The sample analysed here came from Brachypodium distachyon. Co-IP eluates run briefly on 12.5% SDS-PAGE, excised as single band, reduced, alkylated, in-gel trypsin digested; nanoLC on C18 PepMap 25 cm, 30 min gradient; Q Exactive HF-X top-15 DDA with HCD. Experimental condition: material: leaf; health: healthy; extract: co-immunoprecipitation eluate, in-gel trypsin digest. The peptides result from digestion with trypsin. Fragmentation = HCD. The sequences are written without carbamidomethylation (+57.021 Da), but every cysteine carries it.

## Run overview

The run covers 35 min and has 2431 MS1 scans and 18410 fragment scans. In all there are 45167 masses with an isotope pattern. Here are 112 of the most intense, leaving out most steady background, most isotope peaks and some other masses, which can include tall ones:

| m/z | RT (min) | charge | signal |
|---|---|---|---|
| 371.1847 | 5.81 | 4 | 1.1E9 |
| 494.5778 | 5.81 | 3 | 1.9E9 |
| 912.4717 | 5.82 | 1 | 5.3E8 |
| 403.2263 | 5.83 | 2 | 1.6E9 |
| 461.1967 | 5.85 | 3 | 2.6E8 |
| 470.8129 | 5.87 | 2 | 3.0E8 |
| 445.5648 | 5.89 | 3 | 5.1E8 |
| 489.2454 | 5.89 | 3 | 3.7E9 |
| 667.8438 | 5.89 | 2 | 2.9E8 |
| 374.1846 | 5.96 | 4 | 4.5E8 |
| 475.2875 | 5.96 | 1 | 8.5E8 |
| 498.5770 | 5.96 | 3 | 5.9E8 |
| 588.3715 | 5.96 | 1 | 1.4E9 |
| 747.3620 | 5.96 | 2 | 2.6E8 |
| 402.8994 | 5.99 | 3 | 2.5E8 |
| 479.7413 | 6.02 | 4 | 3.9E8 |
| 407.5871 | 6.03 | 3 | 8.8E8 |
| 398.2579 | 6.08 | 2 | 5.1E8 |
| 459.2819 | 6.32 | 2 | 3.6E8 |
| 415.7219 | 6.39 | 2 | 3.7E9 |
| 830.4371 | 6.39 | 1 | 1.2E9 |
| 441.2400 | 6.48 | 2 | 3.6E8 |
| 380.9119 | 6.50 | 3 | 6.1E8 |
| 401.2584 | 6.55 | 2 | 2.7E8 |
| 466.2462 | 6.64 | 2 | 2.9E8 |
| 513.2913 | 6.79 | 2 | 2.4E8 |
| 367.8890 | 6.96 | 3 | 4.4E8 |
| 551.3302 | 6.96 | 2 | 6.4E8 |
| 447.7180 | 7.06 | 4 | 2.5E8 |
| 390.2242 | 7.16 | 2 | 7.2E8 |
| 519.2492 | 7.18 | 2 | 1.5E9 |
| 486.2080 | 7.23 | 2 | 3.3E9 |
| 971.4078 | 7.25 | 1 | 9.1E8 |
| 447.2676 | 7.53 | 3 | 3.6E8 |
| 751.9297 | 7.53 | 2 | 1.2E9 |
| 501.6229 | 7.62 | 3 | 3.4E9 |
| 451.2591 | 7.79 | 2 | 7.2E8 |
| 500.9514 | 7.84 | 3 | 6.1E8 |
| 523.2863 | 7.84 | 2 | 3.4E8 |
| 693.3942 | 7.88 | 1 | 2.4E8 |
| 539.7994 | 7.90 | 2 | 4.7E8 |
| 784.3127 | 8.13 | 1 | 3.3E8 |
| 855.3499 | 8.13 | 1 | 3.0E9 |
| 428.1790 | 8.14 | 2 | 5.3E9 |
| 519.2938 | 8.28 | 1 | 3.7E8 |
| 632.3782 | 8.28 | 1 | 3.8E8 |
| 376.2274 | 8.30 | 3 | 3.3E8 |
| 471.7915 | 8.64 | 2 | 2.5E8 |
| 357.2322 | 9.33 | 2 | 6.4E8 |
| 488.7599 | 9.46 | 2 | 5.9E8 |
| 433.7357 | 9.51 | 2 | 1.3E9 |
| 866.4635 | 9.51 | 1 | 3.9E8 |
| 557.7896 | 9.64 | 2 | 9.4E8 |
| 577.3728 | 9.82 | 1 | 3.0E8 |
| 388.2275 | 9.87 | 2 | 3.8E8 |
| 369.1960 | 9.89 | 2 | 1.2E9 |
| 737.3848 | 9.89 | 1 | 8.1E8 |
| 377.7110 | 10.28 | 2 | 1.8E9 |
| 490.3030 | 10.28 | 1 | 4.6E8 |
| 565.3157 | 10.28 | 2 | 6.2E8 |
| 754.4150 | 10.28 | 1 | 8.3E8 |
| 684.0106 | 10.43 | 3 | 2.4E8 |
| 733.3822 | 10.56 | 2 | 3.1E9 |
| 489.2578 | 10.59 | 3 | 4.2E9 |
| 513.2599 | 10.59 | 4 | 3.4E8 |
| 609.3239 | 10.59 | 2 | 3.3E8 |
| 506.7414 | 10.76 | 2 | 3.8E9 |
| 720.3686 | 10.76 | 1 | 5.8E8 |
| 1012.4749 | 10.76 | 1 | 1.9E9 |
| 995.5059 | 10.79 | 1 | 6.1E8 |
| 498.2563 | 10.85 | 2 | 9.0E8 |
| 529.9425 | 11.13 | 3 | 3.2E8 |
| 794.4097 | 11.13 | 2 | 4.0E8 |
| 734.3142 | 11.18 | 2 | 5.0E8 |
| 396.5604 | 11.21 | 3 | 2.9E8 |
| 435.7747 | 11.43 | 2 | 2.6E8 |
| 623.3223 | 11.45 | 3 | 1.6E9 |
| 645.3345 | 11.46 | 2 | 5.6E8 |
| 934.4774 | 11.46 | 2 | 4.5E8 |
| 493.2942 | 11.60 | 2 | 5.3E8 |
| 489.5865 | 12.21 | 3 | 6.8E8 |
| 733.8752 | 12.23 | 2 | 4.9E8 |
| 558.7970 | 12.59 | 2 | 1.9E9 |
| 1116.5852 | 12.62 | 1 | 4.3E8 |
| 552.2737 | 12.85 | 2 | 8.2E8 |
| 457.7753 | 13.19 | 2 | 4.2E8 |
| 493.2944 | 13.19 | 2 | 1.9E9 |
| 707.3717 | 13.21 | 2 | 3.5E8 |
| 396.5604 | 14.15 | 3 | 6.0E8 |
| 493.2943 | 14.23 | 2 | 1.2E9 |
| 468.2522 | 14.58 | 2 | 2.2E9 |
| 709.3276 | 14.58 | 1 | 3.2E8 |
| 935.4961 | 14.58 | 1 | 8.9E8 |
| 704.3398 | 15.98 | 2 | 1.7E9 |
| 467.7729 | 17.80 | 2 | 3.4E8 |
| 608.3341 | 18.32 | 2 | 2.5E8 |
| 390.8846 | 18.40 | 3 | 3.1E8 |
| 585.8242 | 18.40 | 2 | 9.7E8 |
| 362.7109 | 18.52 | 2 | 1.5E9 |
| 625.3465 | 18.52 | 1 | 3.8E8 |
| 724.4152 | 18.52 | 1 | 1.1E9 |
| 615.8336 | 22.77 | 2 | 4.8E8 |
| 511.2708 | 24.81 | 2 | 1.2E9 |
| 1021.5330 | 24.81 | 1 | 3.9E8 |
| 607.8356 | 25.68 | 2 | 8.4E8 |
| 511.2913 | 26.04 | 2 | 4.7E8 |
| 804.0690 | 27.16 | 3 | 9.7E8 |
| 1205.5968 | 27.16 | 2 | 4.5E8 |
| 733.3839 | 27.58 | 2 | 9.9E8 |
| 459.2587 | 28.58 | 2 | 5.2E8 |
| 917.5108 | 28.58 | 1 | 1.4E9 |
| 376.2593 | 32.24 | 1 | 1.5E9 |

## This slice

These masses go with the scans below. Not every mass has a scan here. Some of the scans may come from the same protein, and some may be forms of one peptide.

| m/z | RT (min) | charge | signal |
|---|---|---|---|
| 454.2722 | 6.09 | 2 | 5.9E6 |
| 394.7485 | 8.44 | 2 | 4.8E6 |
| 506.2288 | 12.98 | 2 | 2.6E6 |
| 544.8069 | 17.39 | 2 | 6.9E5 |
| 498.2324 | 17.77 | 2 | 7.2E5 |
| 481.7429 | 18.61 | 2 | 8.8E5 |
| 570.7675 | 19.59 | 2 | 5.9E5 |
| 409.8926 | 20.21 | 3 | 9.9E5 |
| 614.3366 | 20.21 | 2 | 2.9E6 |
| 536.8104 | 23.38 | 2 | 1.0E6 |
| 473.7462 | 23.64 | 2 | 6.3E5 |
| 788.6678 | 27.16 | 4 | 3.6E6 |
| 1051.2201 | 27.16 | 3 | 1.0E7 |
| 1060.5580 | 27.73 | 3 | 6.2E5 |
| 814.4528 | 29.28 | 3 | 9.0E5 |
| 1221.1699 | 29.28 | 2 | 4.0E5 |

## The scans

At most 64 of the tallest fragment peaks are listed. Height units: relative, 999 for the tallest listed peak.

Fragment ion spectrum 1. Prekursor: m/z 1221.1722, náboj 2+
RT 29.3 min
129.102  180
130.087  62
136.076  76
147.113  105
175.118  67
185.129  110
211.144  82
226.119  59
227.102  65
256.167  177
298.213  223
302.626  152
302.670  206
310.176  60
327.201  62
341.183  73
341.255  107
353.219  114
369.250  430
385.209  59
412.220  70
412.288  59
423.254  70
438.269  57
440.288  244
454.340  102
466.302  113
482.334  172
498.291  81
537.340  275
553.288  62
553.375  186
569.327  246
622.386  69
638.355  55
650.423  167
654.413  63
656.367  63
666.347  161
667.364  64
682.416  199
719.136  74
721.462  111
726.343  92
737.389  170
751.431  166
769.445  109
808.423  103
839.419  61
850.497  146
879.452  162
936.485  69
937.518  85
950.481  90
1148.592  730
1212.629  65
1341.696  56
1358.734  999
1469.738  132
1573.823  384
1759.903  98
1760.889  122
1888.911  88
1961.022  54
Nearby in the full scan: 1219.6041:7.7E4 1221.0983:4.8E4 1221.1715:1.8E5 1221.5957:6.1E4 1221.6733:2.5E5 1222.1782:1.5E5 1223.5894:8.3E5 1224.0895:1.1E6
Candidates: {"LALALAESVSQPIPTAAAANELYK": "99%"}
Protein: Glyoxylate/succinic semialdehyde reductase 2, chloroplastic (LOC100843460, I1HNS6)
Marked peaks: 129.102 -> y1-H2O, 130.087 -> y1-NH3, 136.076 -> Imm-Y, 147.113 -> y1, 185.129 -> b2, 211.144 -> PI internal, 226.119 -> QP internal, 256.167 -> ALA internal, 298.213 -> b3, 310.176 -> y2, 341.183 -> PTAA internal, 341.255 -> a4, 369.250 -> b4, 385.209 -> ALAE internal, 412.220 -> VSQP internal, 423.254 -> y3, 454.340 -> a5, 482.334 -> b5, 553.375 -> b6, 666.347 -> y5, 682.416 -> b7, 737.389 -> y6, 751.431 -> b8-H2O, 769.445 -> b8, 808.423 -> y7, 850.497 -> b9-H2O, 879.452 -> y8, 936.485 -> y18-NH3^2, 950.481 -> y9, 1148.592 -> y11, 1341.696 -> y13-NH3, 1358.734 -> y13, 1573.823 -> y15, 1759.903 -> y17

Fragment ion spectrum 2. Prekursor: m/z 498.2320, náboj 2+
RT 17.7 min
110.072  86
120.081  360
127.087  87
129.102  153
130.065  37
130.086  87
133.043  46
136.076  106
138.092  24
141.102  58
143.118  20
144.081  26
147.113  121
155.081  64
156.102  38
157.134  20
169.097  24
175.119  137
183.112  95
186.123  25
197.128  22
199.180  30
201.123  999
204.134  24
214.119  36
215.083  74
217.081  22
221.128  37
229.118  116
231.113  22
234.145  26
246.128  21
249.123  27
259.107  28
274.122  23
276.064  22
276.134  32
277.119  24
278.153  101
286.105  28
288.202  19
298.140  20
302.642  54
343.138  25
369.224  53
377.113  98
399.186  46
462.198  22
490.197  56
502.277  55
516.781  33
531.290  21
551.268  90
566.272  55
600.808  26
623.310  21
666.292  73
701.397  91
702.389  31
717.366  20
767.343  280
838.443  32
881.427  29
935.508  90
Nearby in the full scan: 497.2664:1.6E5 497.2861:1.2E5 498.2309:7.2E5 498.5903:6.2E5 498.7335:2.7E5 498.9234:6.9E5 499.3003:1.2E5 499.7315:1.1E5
Candidates: {"DLTDCLMK": "95%"}
Protein: a variant or close relative of Actin (LOC100828515, I1I5C8)
Marked peaks: 129.102 -> y1-H2O, 130.086 -> y1-NH3, 133.043 -> Imm-C(cam), 147.113 -> y1, 201.123 -> a2, 217.081 -> TD internal, 229.118 -> b2, 246.128 -> CL-CO internal, 274.122 -> CL internal, 276.064 -> DC internal, 276.134 -> y4^2, 278.153 -> y2, 377.113 -> TDC internal, 490.197 -> LTDC internal, 551.268 -> y4, 666.292 -> y5, 767.343 -> y6

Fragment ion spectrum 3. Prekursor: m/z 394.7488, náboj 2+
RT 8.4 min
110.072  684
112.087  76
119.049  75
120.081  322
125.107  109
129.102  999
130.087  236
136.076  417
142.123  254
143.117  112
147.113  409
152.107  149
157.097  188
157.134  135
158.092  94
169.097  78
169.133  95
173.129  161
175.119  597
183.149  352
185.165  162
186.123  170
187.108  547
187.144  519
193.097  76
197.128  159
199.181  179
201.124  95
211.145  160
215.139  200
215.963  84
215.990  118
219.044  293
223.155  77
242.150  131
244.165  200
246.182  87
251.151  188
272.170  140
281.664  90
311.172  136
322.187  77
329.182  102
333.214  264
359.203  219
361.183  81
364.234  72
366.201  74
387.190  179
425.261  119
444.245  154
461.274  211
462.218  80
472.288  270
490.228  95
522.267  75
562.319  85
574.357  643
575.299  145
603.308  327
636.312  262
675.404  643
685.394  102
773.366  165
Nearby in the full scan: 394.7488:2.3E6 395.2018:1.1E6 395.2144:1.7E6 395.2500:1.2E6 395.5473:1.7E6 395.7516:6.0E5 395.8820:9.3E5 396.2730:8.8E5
Candidates: {"LTLQSVK": "98%"}
Protein: Stromal processing peptidase, chloroplastic (LOC100846279, I1GX67)
Marked peaks: 129.102 -> y1-H2O, 130.087 -> y1-NH3, 147.113 -> y1, 187.144 -> a2, 197.128 -> b2-H2O, 215.139 -> b2, 246.182 -> y2, 311.172 -> LQS-H2O internal, 329.182 -> LQS internal, 333.214 -> y3, 444.245 -> y4-NH3, 461.274 -> y4, 574.357 -> y5, 675.404 -> y6

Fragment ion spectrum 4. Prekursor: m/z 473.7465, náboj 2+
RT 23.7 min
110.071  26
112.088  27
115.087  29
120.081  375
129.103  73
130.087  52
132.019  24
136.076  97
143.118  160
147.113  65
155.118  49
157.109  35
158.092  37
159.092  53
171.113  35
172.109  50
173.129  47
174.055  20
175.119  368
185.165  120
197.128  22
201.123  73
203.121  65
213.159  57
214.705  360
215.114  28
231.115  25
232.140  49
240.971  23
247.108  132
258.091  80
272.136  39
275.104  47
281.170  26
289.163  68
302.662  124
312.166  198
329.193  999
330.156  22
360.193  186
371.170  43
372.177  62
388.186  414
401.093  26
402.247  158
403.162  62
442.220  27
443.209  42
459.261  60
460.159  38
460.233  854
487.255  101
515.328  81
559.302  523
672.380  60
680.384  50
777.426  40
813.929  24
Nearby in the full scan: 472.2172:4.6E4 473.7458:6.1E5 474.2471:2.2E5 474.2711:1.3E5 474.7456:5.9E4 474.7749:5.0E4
Candidates: {"(pyro)-QYIVMPGR": "99%"}
Protein: 50S ribosomal protein L21, chloroplastic (LOC100839612, I1HZC3)
Marked peaks: 112.088 -> Imm-R-NH3, 136.076 -> Imm-Y, 157.109 -> y1-H2O, 158.092 -> y1-NH3, 175.119 -> y1, 185.165 -> IV-CO internal, 203.121 -> VM-CO internal, 213.159 -> IV internal, 215.114 -> y2-NH3, 231.115 -> VM internal, 232.140 -> y2, 247.108 -> a2, 275.104 -> b2, 312.166 -> y3-NH3, 329.193 -> y3, 360.193 -> a3, 388.186 -> b3, 442.220 -> y4-H2O, 443.209 -> y4-NH3, 459.261 -> a4, 460.233 -> y4, 487.255 -> b4, 559.302 -> y5, 672.380 -> y6

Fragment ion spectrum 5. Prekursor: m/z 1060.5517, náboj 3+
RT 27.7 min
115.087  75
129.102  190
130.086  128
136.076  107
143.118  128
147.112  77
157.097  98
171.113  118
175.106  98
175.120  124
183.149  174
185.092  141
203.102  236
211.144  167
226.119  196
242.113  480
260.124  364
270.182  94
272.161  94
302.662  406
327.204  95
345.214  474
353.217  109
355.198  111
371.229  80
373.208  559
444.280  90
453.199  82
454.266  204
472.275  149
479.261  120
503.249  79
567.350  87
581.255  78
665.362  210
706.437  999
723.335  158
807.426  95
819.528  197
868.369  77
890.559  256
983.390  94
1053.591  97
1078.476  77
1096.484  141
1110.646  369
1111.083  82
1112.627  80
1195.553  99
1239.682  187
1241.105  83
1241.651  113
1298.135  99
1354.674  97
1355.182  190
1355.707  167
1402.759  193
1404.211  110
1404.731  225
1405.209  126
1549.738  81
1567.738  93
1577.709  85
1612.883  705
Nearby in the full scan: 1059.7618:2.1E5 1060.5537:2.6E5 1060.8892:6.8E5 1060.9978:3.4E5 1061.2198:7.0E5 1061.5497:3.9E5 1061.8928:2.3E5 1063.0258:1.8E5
Candidates: {"TTGIVLDSGDGVS(fo)HTVPIYEGYALPHAILR": "50%", "TTGIVLDSGDGVSHT(fo)VPIYEGYALPHAILR": "30%", "TTGIVLDS(fo)GDGVSHTVPIYEGYALPHAILR": "5%", "another sequence or form": "15%"}
The site of the modification is ambiguous.
Protein: Actin (LOC100828515, I1I5C8)
Marked peaks, taking the likeliest candidate: 129.102 -> GV-CO internal, 136.076 -> Imm-Y, 143.118 -> GI-CO internal, 157.097 -> GV internal, 171.113 -> GI internal, 175.106 -> a2, 175.120 -> y1, 183.149 -> PI-CO internal, 185.092 -> b2-H2O, 203.102 -> b2, 211.144 -> PI internal, 242.113 -> b3-H2O, 260.124 -> b3, 270.182 -> GIV internal, 272.161 -> TGI internal, 345.214 -> y6-NH3^2, 355.198 -> b4-H2O, 371.229 -> TGIV internal, 373.208 -> b4, 444.280 -> a5, 454.266 -> b5-H2O, 472.275 -> b5, 503.249 -> PIYE internal, 567.350 -> b6-H2O, 706.437 -> y6, 723.335 -> PIYEGY internal, 819.528 -> y7, 890.559 -> y8, 1110.646 -> y10, 1111.083 -> y20^2, 1239.682 -> y11, 1298.135 -> y24^2, 1354.674 -> b26^2, 1355.182 -> b26^2 M+1, 1402.759 -> y12, 1404.211 -> y26^2, 1549.738 -> b16-H2O, 1567.738 -> b16, 1612.883 -> y14

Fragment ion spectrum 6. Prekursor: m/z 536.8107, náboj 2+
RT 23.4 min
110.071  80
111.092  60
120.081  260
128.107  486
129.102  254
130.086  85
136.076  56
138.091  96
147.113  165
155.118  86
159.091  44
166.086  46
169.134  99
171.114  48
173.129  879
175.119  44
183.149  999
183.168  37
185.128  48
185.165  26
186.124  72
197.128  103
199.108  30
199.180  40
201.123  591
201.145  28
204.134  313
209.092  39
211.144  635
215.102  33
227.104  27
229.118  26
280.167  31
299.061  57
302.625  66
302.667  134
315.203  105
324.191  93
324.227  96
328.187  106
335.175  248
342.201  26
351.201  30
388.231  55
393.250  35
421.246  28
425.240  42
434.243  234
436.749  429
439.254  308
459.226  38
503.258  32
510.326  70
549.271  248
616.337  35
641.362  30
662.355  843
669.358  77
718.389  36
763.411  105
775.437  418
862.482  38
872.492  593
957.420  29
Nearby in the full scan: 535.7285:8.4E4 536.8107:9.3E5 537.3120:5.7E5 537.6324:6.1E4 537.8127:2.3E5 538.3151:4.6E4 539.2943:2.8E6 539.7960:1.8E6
Candidates: {"VTPLLDVMGK": "99%"}
Protein: Glyoxylate/succinic semialdehyde reductase 2, chloroplastic (LOC100843460, I1HNS6)
Marked peaks: 129.102 -> y1-H2O, 130.086 -> y1-NH3, 147.113 -> y1, 171.114 -> TP-CO internal, 173.129 -> a2, 183.149 -> PL-CO internal, 186.124 -> y2-H2O, 199.108 -> TP internal, 201.123 -> b2, 204.134 -> y2, 211.144 -> PL internal, 215.102 -> DV internal, 229.118 -> LD internal, 280.167 -> b3-H2O, 324.227 -> PLL internal, 328.187 -> LDV internal, 335.175 -> y3, 342.201 -> LLD internal, 393.250 -> b4-H2O, 434.243 -> y4, 436.749 -> y8^2, 439.254 -> PLLD internal, 459.226 -> LDVM internal, 549.271 -> y5, 662.355 -> y6, 775.437 -> y7, 872.492 -> y8

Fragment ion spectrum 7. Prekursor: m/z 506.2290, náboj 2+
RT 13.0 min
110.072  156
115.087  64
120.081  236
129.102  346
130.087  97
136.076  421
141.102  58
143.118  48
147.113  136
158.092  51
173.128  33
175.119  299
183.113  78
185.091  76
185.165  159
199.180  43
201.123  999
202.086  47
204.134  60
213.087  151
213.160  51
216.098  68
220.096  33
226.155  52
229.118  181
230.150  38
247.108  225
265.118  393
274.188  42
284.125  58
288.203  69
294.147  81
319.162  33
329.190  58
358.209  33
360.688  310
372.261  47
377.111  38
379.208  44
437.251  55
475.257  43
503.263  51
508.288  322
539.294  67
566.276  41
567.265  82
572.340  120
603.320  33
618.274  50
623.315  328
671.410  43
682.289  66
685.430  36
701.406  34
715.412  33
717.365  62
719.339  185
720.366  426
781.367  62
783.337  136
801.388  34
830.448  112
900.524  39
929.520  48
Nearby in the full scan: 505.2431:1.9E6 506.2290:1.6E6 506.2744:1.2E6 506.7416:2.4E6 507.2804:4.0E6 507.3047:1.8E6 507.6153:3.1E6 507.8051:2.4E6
Against scan 2, the neutral mass is about 15.99 Da heavier. Shared peaks include that scan's b2 and y1. Moved by the same mass: scan 2's y2 to 294.147, y4 to 567.265, y5 to 682.289, y6 to 783.337.
Candidates: {"DLTDCLM(ox)K": "99%"}
Protein: a variant or close relative of Actin (LOC100828515, I1I5C8)
Marked peaks: 129.102 -> y1-H2O, 130.087 -> y1-NH3, 147.113 -> y1, 201.123 -> a2, 229.118 -> b2, 230.150 -> y2-CH4SO, 294.147 -> y2, 377.111 -> TDC internal, 503.263 -> y4-CH4SO, 567.265 -> y4, 682.289 -> y5, 719.339 -> y6-CH4SO, 783.337 -> y6

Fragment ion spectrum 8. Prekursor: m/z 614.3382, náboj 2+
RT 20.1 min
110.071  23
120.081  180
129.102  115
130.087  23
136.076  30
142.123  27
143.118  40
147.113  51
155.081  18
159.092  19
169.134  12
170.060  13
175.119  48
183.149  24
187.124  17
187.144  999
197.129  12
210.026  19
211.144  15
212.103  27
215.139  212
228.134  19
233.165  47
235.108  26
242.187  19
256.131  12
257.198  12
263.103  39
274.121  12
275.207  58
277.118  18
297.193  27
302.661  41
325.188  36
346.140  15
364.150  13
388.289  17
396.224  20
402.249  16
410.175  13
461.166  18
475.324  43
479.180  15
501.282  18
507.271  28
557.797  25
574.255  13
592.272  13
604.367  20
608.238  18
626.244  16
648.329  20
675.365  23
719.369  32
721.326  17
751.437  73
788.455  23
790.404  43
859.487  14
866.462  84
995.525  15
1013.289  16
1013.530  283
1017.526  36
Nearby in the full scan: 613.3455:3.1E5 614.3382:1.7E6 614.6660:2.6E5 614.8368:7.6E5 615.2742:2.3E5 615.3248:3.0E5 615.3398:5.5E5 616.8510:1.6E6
Candidates: {"TIFDFESIKK": "90%"}
Protein: phosphoglucomutase (alpha-D-glucose-1,6-bisphosphate-dependent) (LOC100841901, A0A0Q3JNU4)
Marked peaks: 120.081 -> Imm-F, 129.102 -> y1-H2O, 130.087 -> y1-NH3, 147.113 -> y1, 187.144 -> a2, 197.129 -> b2-H2O, 215.139 -> b2, 235.108 -> FD-CO internal, 242.187 -> IK internal, 257.198 -> y2-H2O, 263.103 -> FD internal, 275.207 -> y2, 277.118 -> FE internal, 346.140 -> FES-H2O internal, 364.150 -> FES internal, 388.289 -> y3, 475.324 -> y4, 479.180 -> DFES internal, 507.271 -> y8^2, 604.367 -> y5, 751.437 -> y6, 866.462 -> y7, 995.525 -> y8-H2O, 1013.530 -> y8

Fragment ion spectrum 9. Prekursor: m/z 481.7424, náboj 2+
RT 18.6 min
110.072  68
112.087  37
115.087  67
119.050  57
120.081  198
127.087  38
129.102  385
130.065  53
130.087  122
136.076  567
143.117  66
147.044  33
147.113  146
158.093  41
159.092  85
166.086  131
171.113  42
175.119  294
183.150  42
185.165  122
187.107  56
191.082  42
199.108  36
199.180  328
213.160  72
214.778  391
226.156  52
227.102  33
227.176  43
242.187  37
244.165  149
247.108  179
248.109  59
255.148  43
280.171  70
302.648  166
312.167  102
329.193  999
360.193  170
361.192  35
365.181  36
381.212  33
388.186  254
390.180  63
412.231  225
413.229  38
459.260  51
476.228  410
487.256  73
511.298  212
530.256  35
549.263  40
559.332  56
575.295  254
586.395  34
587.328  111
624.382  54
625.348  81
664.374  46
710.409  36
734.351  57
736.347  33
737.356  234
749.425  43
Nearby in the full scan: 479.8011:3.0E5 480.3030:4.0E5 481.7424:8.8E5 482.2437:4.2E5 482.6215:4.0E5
Relative to scan 4, this peptide measures about 15.99 Da heavier. Recurring here: that scan's b3, b4, y1 and y3. Moved by the same mass: scan 4's y4 to 476.228, y5 to 575.295.
Candidates: {"(pyro)-QYIVM(ox)PGR": "95%"}
Protein: 50S ribosomal protein L21, chloroplastic (LOC100839612, I1HZC3)
Marked peaks: 112.087 -> Imm-R-NH3, 136.076 -> Imm-Y, 158.093 -> y1-NH3, 175.119 -> y1, 185.165 -> IV-CO internal, 213.160 -> IV internal, 247.108 -> a2, 312.167 -> y3-NH3, 329.193 -> y3, 360.193 -> a3, 388.186 -> b3, 412.231 -> y4-CH4SO, 459.260 -> a4, 476.228 -> y4, 487.256 -> b4, 511.298 -> y5-CH4SO, 575.295 -> y5, 624.382 -> y6-CH4SO

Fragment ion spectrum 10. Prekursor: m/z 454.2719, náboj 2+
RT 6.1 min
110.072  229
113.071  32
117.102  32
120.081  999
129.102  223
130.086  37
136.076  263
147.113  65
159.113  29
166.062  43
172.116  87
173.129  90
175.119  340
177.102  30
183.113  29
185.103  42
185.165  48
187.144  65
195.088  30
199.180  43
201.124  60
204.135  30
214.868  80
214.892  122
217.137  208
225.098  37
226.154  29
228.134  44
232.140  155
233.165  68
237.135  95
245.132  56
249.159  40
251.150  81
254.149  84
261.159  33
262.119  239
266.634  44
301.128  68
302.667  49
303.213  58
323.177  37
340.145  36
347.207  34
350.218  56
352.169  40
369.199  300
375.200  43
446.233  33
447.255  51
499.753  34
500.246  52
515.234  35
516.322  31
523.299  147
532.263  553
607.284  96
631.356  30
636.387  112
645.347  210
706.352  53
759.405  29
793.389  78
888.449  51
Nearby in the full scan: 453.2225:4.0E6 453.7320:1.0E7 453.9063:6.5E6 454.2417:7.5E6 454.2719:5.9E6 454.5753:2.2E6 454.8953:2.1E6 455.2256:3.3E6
Candidates: {"GTILGYKR": "98%"}
Protein: a variant or close relative of Ribosomal protein L35A (LOC100843853, I1H059)
Marked peaks: 136.076 -> Imm-Y, 175.119 -> y1, 254.149 -> b3-H2O, 303.213 -> y2, 523.299 -> y4, 636.387 -> y5
Probable second peptide in the scan: GGFLYHGR (2+), giving 232.140 -> y2, 262.119 -> b3, 369.199 -> y3, 375.200 -> b4, 532.263 -> y4, 645.347 -> y5

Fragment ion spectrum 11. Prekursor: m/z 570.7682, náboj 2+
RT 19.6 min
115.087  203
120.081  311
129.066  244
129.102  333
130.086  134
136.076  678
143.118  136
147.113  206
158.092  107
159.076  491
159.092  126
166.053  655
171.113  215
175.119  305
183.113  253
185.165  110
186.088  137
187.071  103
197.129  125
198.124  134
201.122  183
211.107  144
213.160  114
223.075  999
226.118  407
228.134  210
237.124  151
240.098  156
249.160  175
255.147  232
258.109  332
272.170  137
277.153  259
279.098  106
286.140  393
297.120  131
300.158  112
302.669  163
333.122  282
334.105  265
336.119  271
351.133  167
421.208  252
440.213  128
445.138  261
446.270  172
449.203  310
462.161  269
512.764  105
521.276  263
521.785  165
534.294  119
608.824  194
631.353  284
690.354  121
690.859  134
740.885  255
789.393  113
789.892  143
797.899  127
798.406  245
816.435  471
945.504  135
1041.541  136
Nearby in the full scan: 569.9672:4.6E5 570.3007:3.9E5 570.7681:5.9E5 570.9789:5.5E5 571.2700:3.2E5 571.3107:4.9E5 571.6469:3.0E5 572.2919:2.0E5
Candidates: {"LGDYLVEQGM(ox)": "99%"}
Protein: Profilin (LOC100839680, I1H111)
Marked peaks: 136.076 -> Imm-Y, 143.118 -> a2, 159.076 -> y2-CH4SO, 166.053 -> y1, 171.113 -> b2, 223.075 -> y2, 286.140 -> b3, 333.122 -> y3-H2O, 334.105 -> y3-NH3, 336.119 -> GDY internal, 351.133 -> y3, 421.208 -> a4, 449.203 -> b4, 462.161 -> y4-H2O

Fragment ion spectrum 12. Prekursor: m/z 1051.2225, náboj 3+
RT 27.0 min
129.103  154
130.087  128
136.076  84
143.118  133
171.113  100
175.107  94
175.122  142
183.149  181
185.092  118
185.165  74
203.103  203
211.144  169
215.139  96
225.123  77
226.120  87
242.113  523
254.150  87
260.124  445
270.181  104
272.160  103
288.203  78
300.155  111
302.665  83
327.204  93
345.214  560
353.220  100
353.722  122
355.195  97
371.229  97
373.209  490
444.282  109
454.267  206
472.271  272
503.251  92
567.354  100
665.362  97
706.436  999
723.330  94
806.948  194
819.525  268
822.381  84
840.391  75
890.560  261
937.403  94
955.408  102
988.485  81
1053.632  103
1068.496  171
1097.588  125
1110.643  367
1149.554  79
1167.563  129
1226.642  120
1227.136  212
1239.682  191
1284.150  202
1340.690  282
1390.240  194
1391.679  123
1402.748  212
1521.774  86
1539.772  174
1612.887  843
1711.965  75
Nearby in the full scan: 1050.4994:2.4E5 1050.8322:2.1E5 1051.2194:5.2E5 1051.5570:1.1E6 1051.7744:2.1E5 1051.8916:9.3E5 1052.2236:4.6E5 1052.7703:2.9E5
Candidates: {"TTGIVLDSGDGVSHTVPIYEGYALPHAILR": "99%"}
Protein: Actin (LOC100828515, I1I5C8)
Marked peaks: 136.076 -> Imm-Y, 143.118 -> GI-CO internal, 171.113 -> GI internal, 175.107 -> a2, 175.122 -> y1, 183.149 -> PI-CO internal, 185.092 -> b2-H2O, 203.103 -> b2, 211.144 -> PI internal, 242.113 -> b3-H2O, 254.150 -> TGI-H2O internal, 260.124 -> b3, 270.181 -> GIV internal, 272.160 -> TGI internal, 288.203 -> y2, 345.214 -> y6-NH3^2, 353.722 -> y6^2, 355.195 -> b4-H2O, 371.229 -> TGIV internal, 373.209 -> b4, 444.282 -> a5, 454.267 -> b5-H2O, 472.271 -> b5, 503.251 -> PIYE internal, 567.354 -> b6-H2O, 706.436 -> y6, 806.948 -> y14^2, 819.525 -> y7, 890.560 -> y8, 1053.632 -> y9, 1110.643 -> y10, 1226.642 -> y23^2, 1227.136 -> y23^2 M+1, 1239.682 -> y11, 1284.150 -> y24^2, 1390.240 -> y26^2, 1402.748 -> y12, 1539.772 -> b16, 1612.887 -> y14, 1711.965 -> y15

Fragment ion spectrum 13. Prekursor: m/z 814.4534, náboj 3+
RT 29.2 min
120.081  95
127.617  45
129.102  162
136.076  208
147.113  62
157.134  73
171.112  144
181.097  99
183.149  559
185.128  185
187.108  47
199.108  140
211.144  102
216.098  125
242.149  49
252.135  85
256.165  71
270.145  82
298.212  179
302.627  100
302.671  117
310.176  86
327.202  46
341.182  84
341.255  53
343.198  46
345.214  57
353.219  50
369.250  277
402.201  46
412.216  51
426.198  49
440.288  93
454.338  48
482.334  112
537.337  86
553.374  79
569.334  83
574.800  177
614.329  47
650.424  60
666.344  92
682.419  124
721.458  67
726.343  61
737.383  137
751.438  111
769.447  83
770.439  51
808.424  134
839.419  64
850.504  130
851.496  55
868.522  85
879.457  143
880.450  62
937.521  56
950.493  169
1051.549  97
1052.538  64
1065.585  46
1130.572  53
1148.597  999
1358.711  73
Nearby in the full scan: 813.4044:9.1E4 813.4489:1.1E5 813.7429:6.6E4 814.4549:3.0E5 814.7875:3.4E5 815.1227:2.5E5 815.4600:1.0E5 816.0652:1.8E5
Same neutral mass as scan 1, in a different charge state and at about the same time. Recurring here: scan 1's y1, y2, y5, y6, y7, y8, y9 and y11.
Candidates: {"LALALAESVSQPIPTAAAANELYK": "99%"}
Protein: Glyoxylate/succinic semialdehyde reductase 2, chloroplastic (LOC100843460, I1HNS6)
Marked peaks: 129.102 -> y1-H2O, 136.076 -> Imm-Y, 147.113 -> y1, 157.134 -> a2, 171.112 -> PT-CO internal, 181.097 -> PT-H2O internal, 183.149 -> PI-CO internal, 185.128 -> b2, 187.108 -> SV internal, 199.108 -> PT internal, 211.144 -> PI internal, 216.098 -> SQ internal, 252.135 -> PTA-H2O internal, 256.165 -> ALA internal, 270.145 -> PTA internal, 298.212 -> b3, 310.176 -> y2, 341.182 -> PTAA internal, 341.255 -> a4, 369.250 -> b4, 402.201 -> SVSQ internal, 412.216 -> VSQP internal, 454.338 -> a5, 482.334 -> b5, 553.374 -> b6, 574.800 -> y11^2, 666.344 -> y5, 682.419 -> b7, 737.383 -> y6, 751.438 -> b8-H2O, 769.447 -> b8, 808.424 -> y7, 850.504 -> b9-H2O, 868.522 -> b9, 879.457 -> y8, 950.493 -> y9, 1051.549 -> y10, 1065.585 -> b11-H2O, 1148.597 -> y11

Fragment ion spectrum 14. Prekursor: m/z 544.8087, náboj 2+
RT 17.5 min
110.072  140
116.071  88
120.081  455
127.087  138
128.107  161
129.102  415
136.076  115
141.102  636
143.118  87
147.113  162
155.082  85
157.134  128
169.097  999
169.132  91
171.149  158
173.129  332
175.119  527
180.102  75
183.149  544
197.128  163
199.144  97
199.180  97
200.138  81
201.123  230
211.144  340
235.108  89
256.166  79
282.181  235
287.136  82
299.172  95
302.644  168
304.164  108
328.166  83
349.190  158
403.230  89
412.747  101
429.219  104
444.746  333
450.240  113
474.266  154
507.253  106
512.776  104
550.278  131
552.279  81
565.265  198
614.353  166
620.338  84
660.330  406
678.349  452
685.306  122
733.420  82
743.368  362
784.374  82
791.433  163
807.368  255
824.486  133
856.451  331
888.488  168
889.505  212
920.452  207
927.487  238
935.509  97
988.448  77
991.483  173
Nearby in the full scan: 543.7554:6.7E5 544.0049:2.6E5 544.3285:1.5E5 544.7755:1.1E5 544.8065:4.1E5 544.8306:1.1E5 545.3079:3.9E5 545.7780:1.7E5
Relative to scan 6, the neutral mass is about 16.00 Da heavier. Shared peaks include that scan's b2 and y1. Shifted by that mass: scan 6's y4 to 450.240, y5 to 565.265, y6 to 678.349, y7 to 791.433, y8 to 888.488.
Candidates: {"VTPLLDVM(ox)GK": "99%"}
Protein: Glyoxylate/succinic semialdehyde reductase 2, chloroplastic (LOC100843460, I1HNS6)
Marked peaks: 129.102 -> y1-H2O, 147.113 -> y1, 173.129 -> a2, 201.123 -> b2, 412.747 -> y8-CH4SO^2, 444.746 -> y8^2, 450.240 -> y4, 565.265 -> y5, 614.353 -> y6-CH4SO, 678.349 -> y6, 791.433 -> y7, 824.486 -> y8-CH4SO, 888.488 -> y8

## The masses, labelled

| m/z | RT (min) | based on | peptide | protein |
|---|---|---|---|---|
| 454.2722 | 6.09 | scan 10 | GTILGYKR | a variant or close relative of Ribosomal protein L35A (I1H059) |
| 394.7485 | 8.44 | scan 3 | LTLQSVK | Stromal processing peptidase, chloroplastic (I1GX67) |
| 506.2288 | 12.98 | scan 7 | DLTDCLM(ox)K | a variant or close relative of Actin (I1I5C8) |
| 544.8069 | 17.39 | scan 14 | VTPLLDVM(ox)GK | Glyoxylate/succinic semialdehyde reductase 2, chloroplastic (I1HNS6) |
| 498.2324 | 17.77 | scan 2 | DLTDCLMK | a variant or close relative of Actin (I1I5C8) |
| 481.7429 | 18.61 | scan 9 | (pyro)-QYIVM(ox)PGR | 50S ribosomal protein L21, chloroplastic (I1HZC3) |
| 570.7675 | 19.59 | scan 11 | LGDYLVEQGM(ox) | Profilin (I1H111) |
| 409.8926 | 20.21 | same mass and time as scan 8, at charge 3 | TIFDFESIKK | phosphoglucomutase (alpha-D-glucose-1,6-bisphosphate-dependent) (A0A0Q3JNU4) |
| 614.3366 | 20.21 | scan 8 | TIFDFESIKK | phosphoglucomutase (alpha-D-glucose-1,6-bisphosphate-dependent) (A0A0Q3JNU4) |
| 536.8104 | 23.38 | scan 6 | VTPLLDVMGK | Glyoxylate/succinic semialdehyde reductase 2, chloroplastic (I1HNS6) |
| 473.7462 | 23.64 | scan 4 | (pyro)-QYIVMPGR | 50S ribosomal protein L21, chloroplastic (I1HZC3) |
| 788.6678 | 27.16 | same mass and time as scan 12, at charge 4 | TTGIVLDSGDGVSHTVPIYEGYALPHAILR | Actin (I1I5C8) |
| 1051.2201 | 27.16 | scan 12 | TTGIVLDSGDGVSHTVPIYEGYALPHAILR | Actin (I1I5C8) |
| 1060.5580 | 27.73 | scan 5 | TTGIVLDSGDGVS(fo)HTVPIYEGYALPHAILR (site uncertain) | Actin (I1I5C8) |
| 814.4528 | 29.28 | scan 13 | LALALAESVSQPIPTAAAANELYK | Glyoxylate/succinic semialdehyde reductase 2, chloroplastic (I1HNS6) |
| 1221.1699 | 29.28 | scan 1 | LALALAESVSQPIPTAAAANELYK | Glyoxylate/succinic semialdehyde reductase 2, chloroplastic (I1HNS6) |

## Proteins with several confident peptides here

- Scans 1, 6, 13 and 14: 2 peptides of Glyoxylate/succinic semialdehyde reductase 2, chloroplastic (LOC100843460, I1HNS6). These scans cover residues 185-194 and 281-304 of its 332 residues.
- Scans 2, 5, 7 and 12: 2 peptides of Actin (LOC100828515, I1I5C8) or of its close relatives.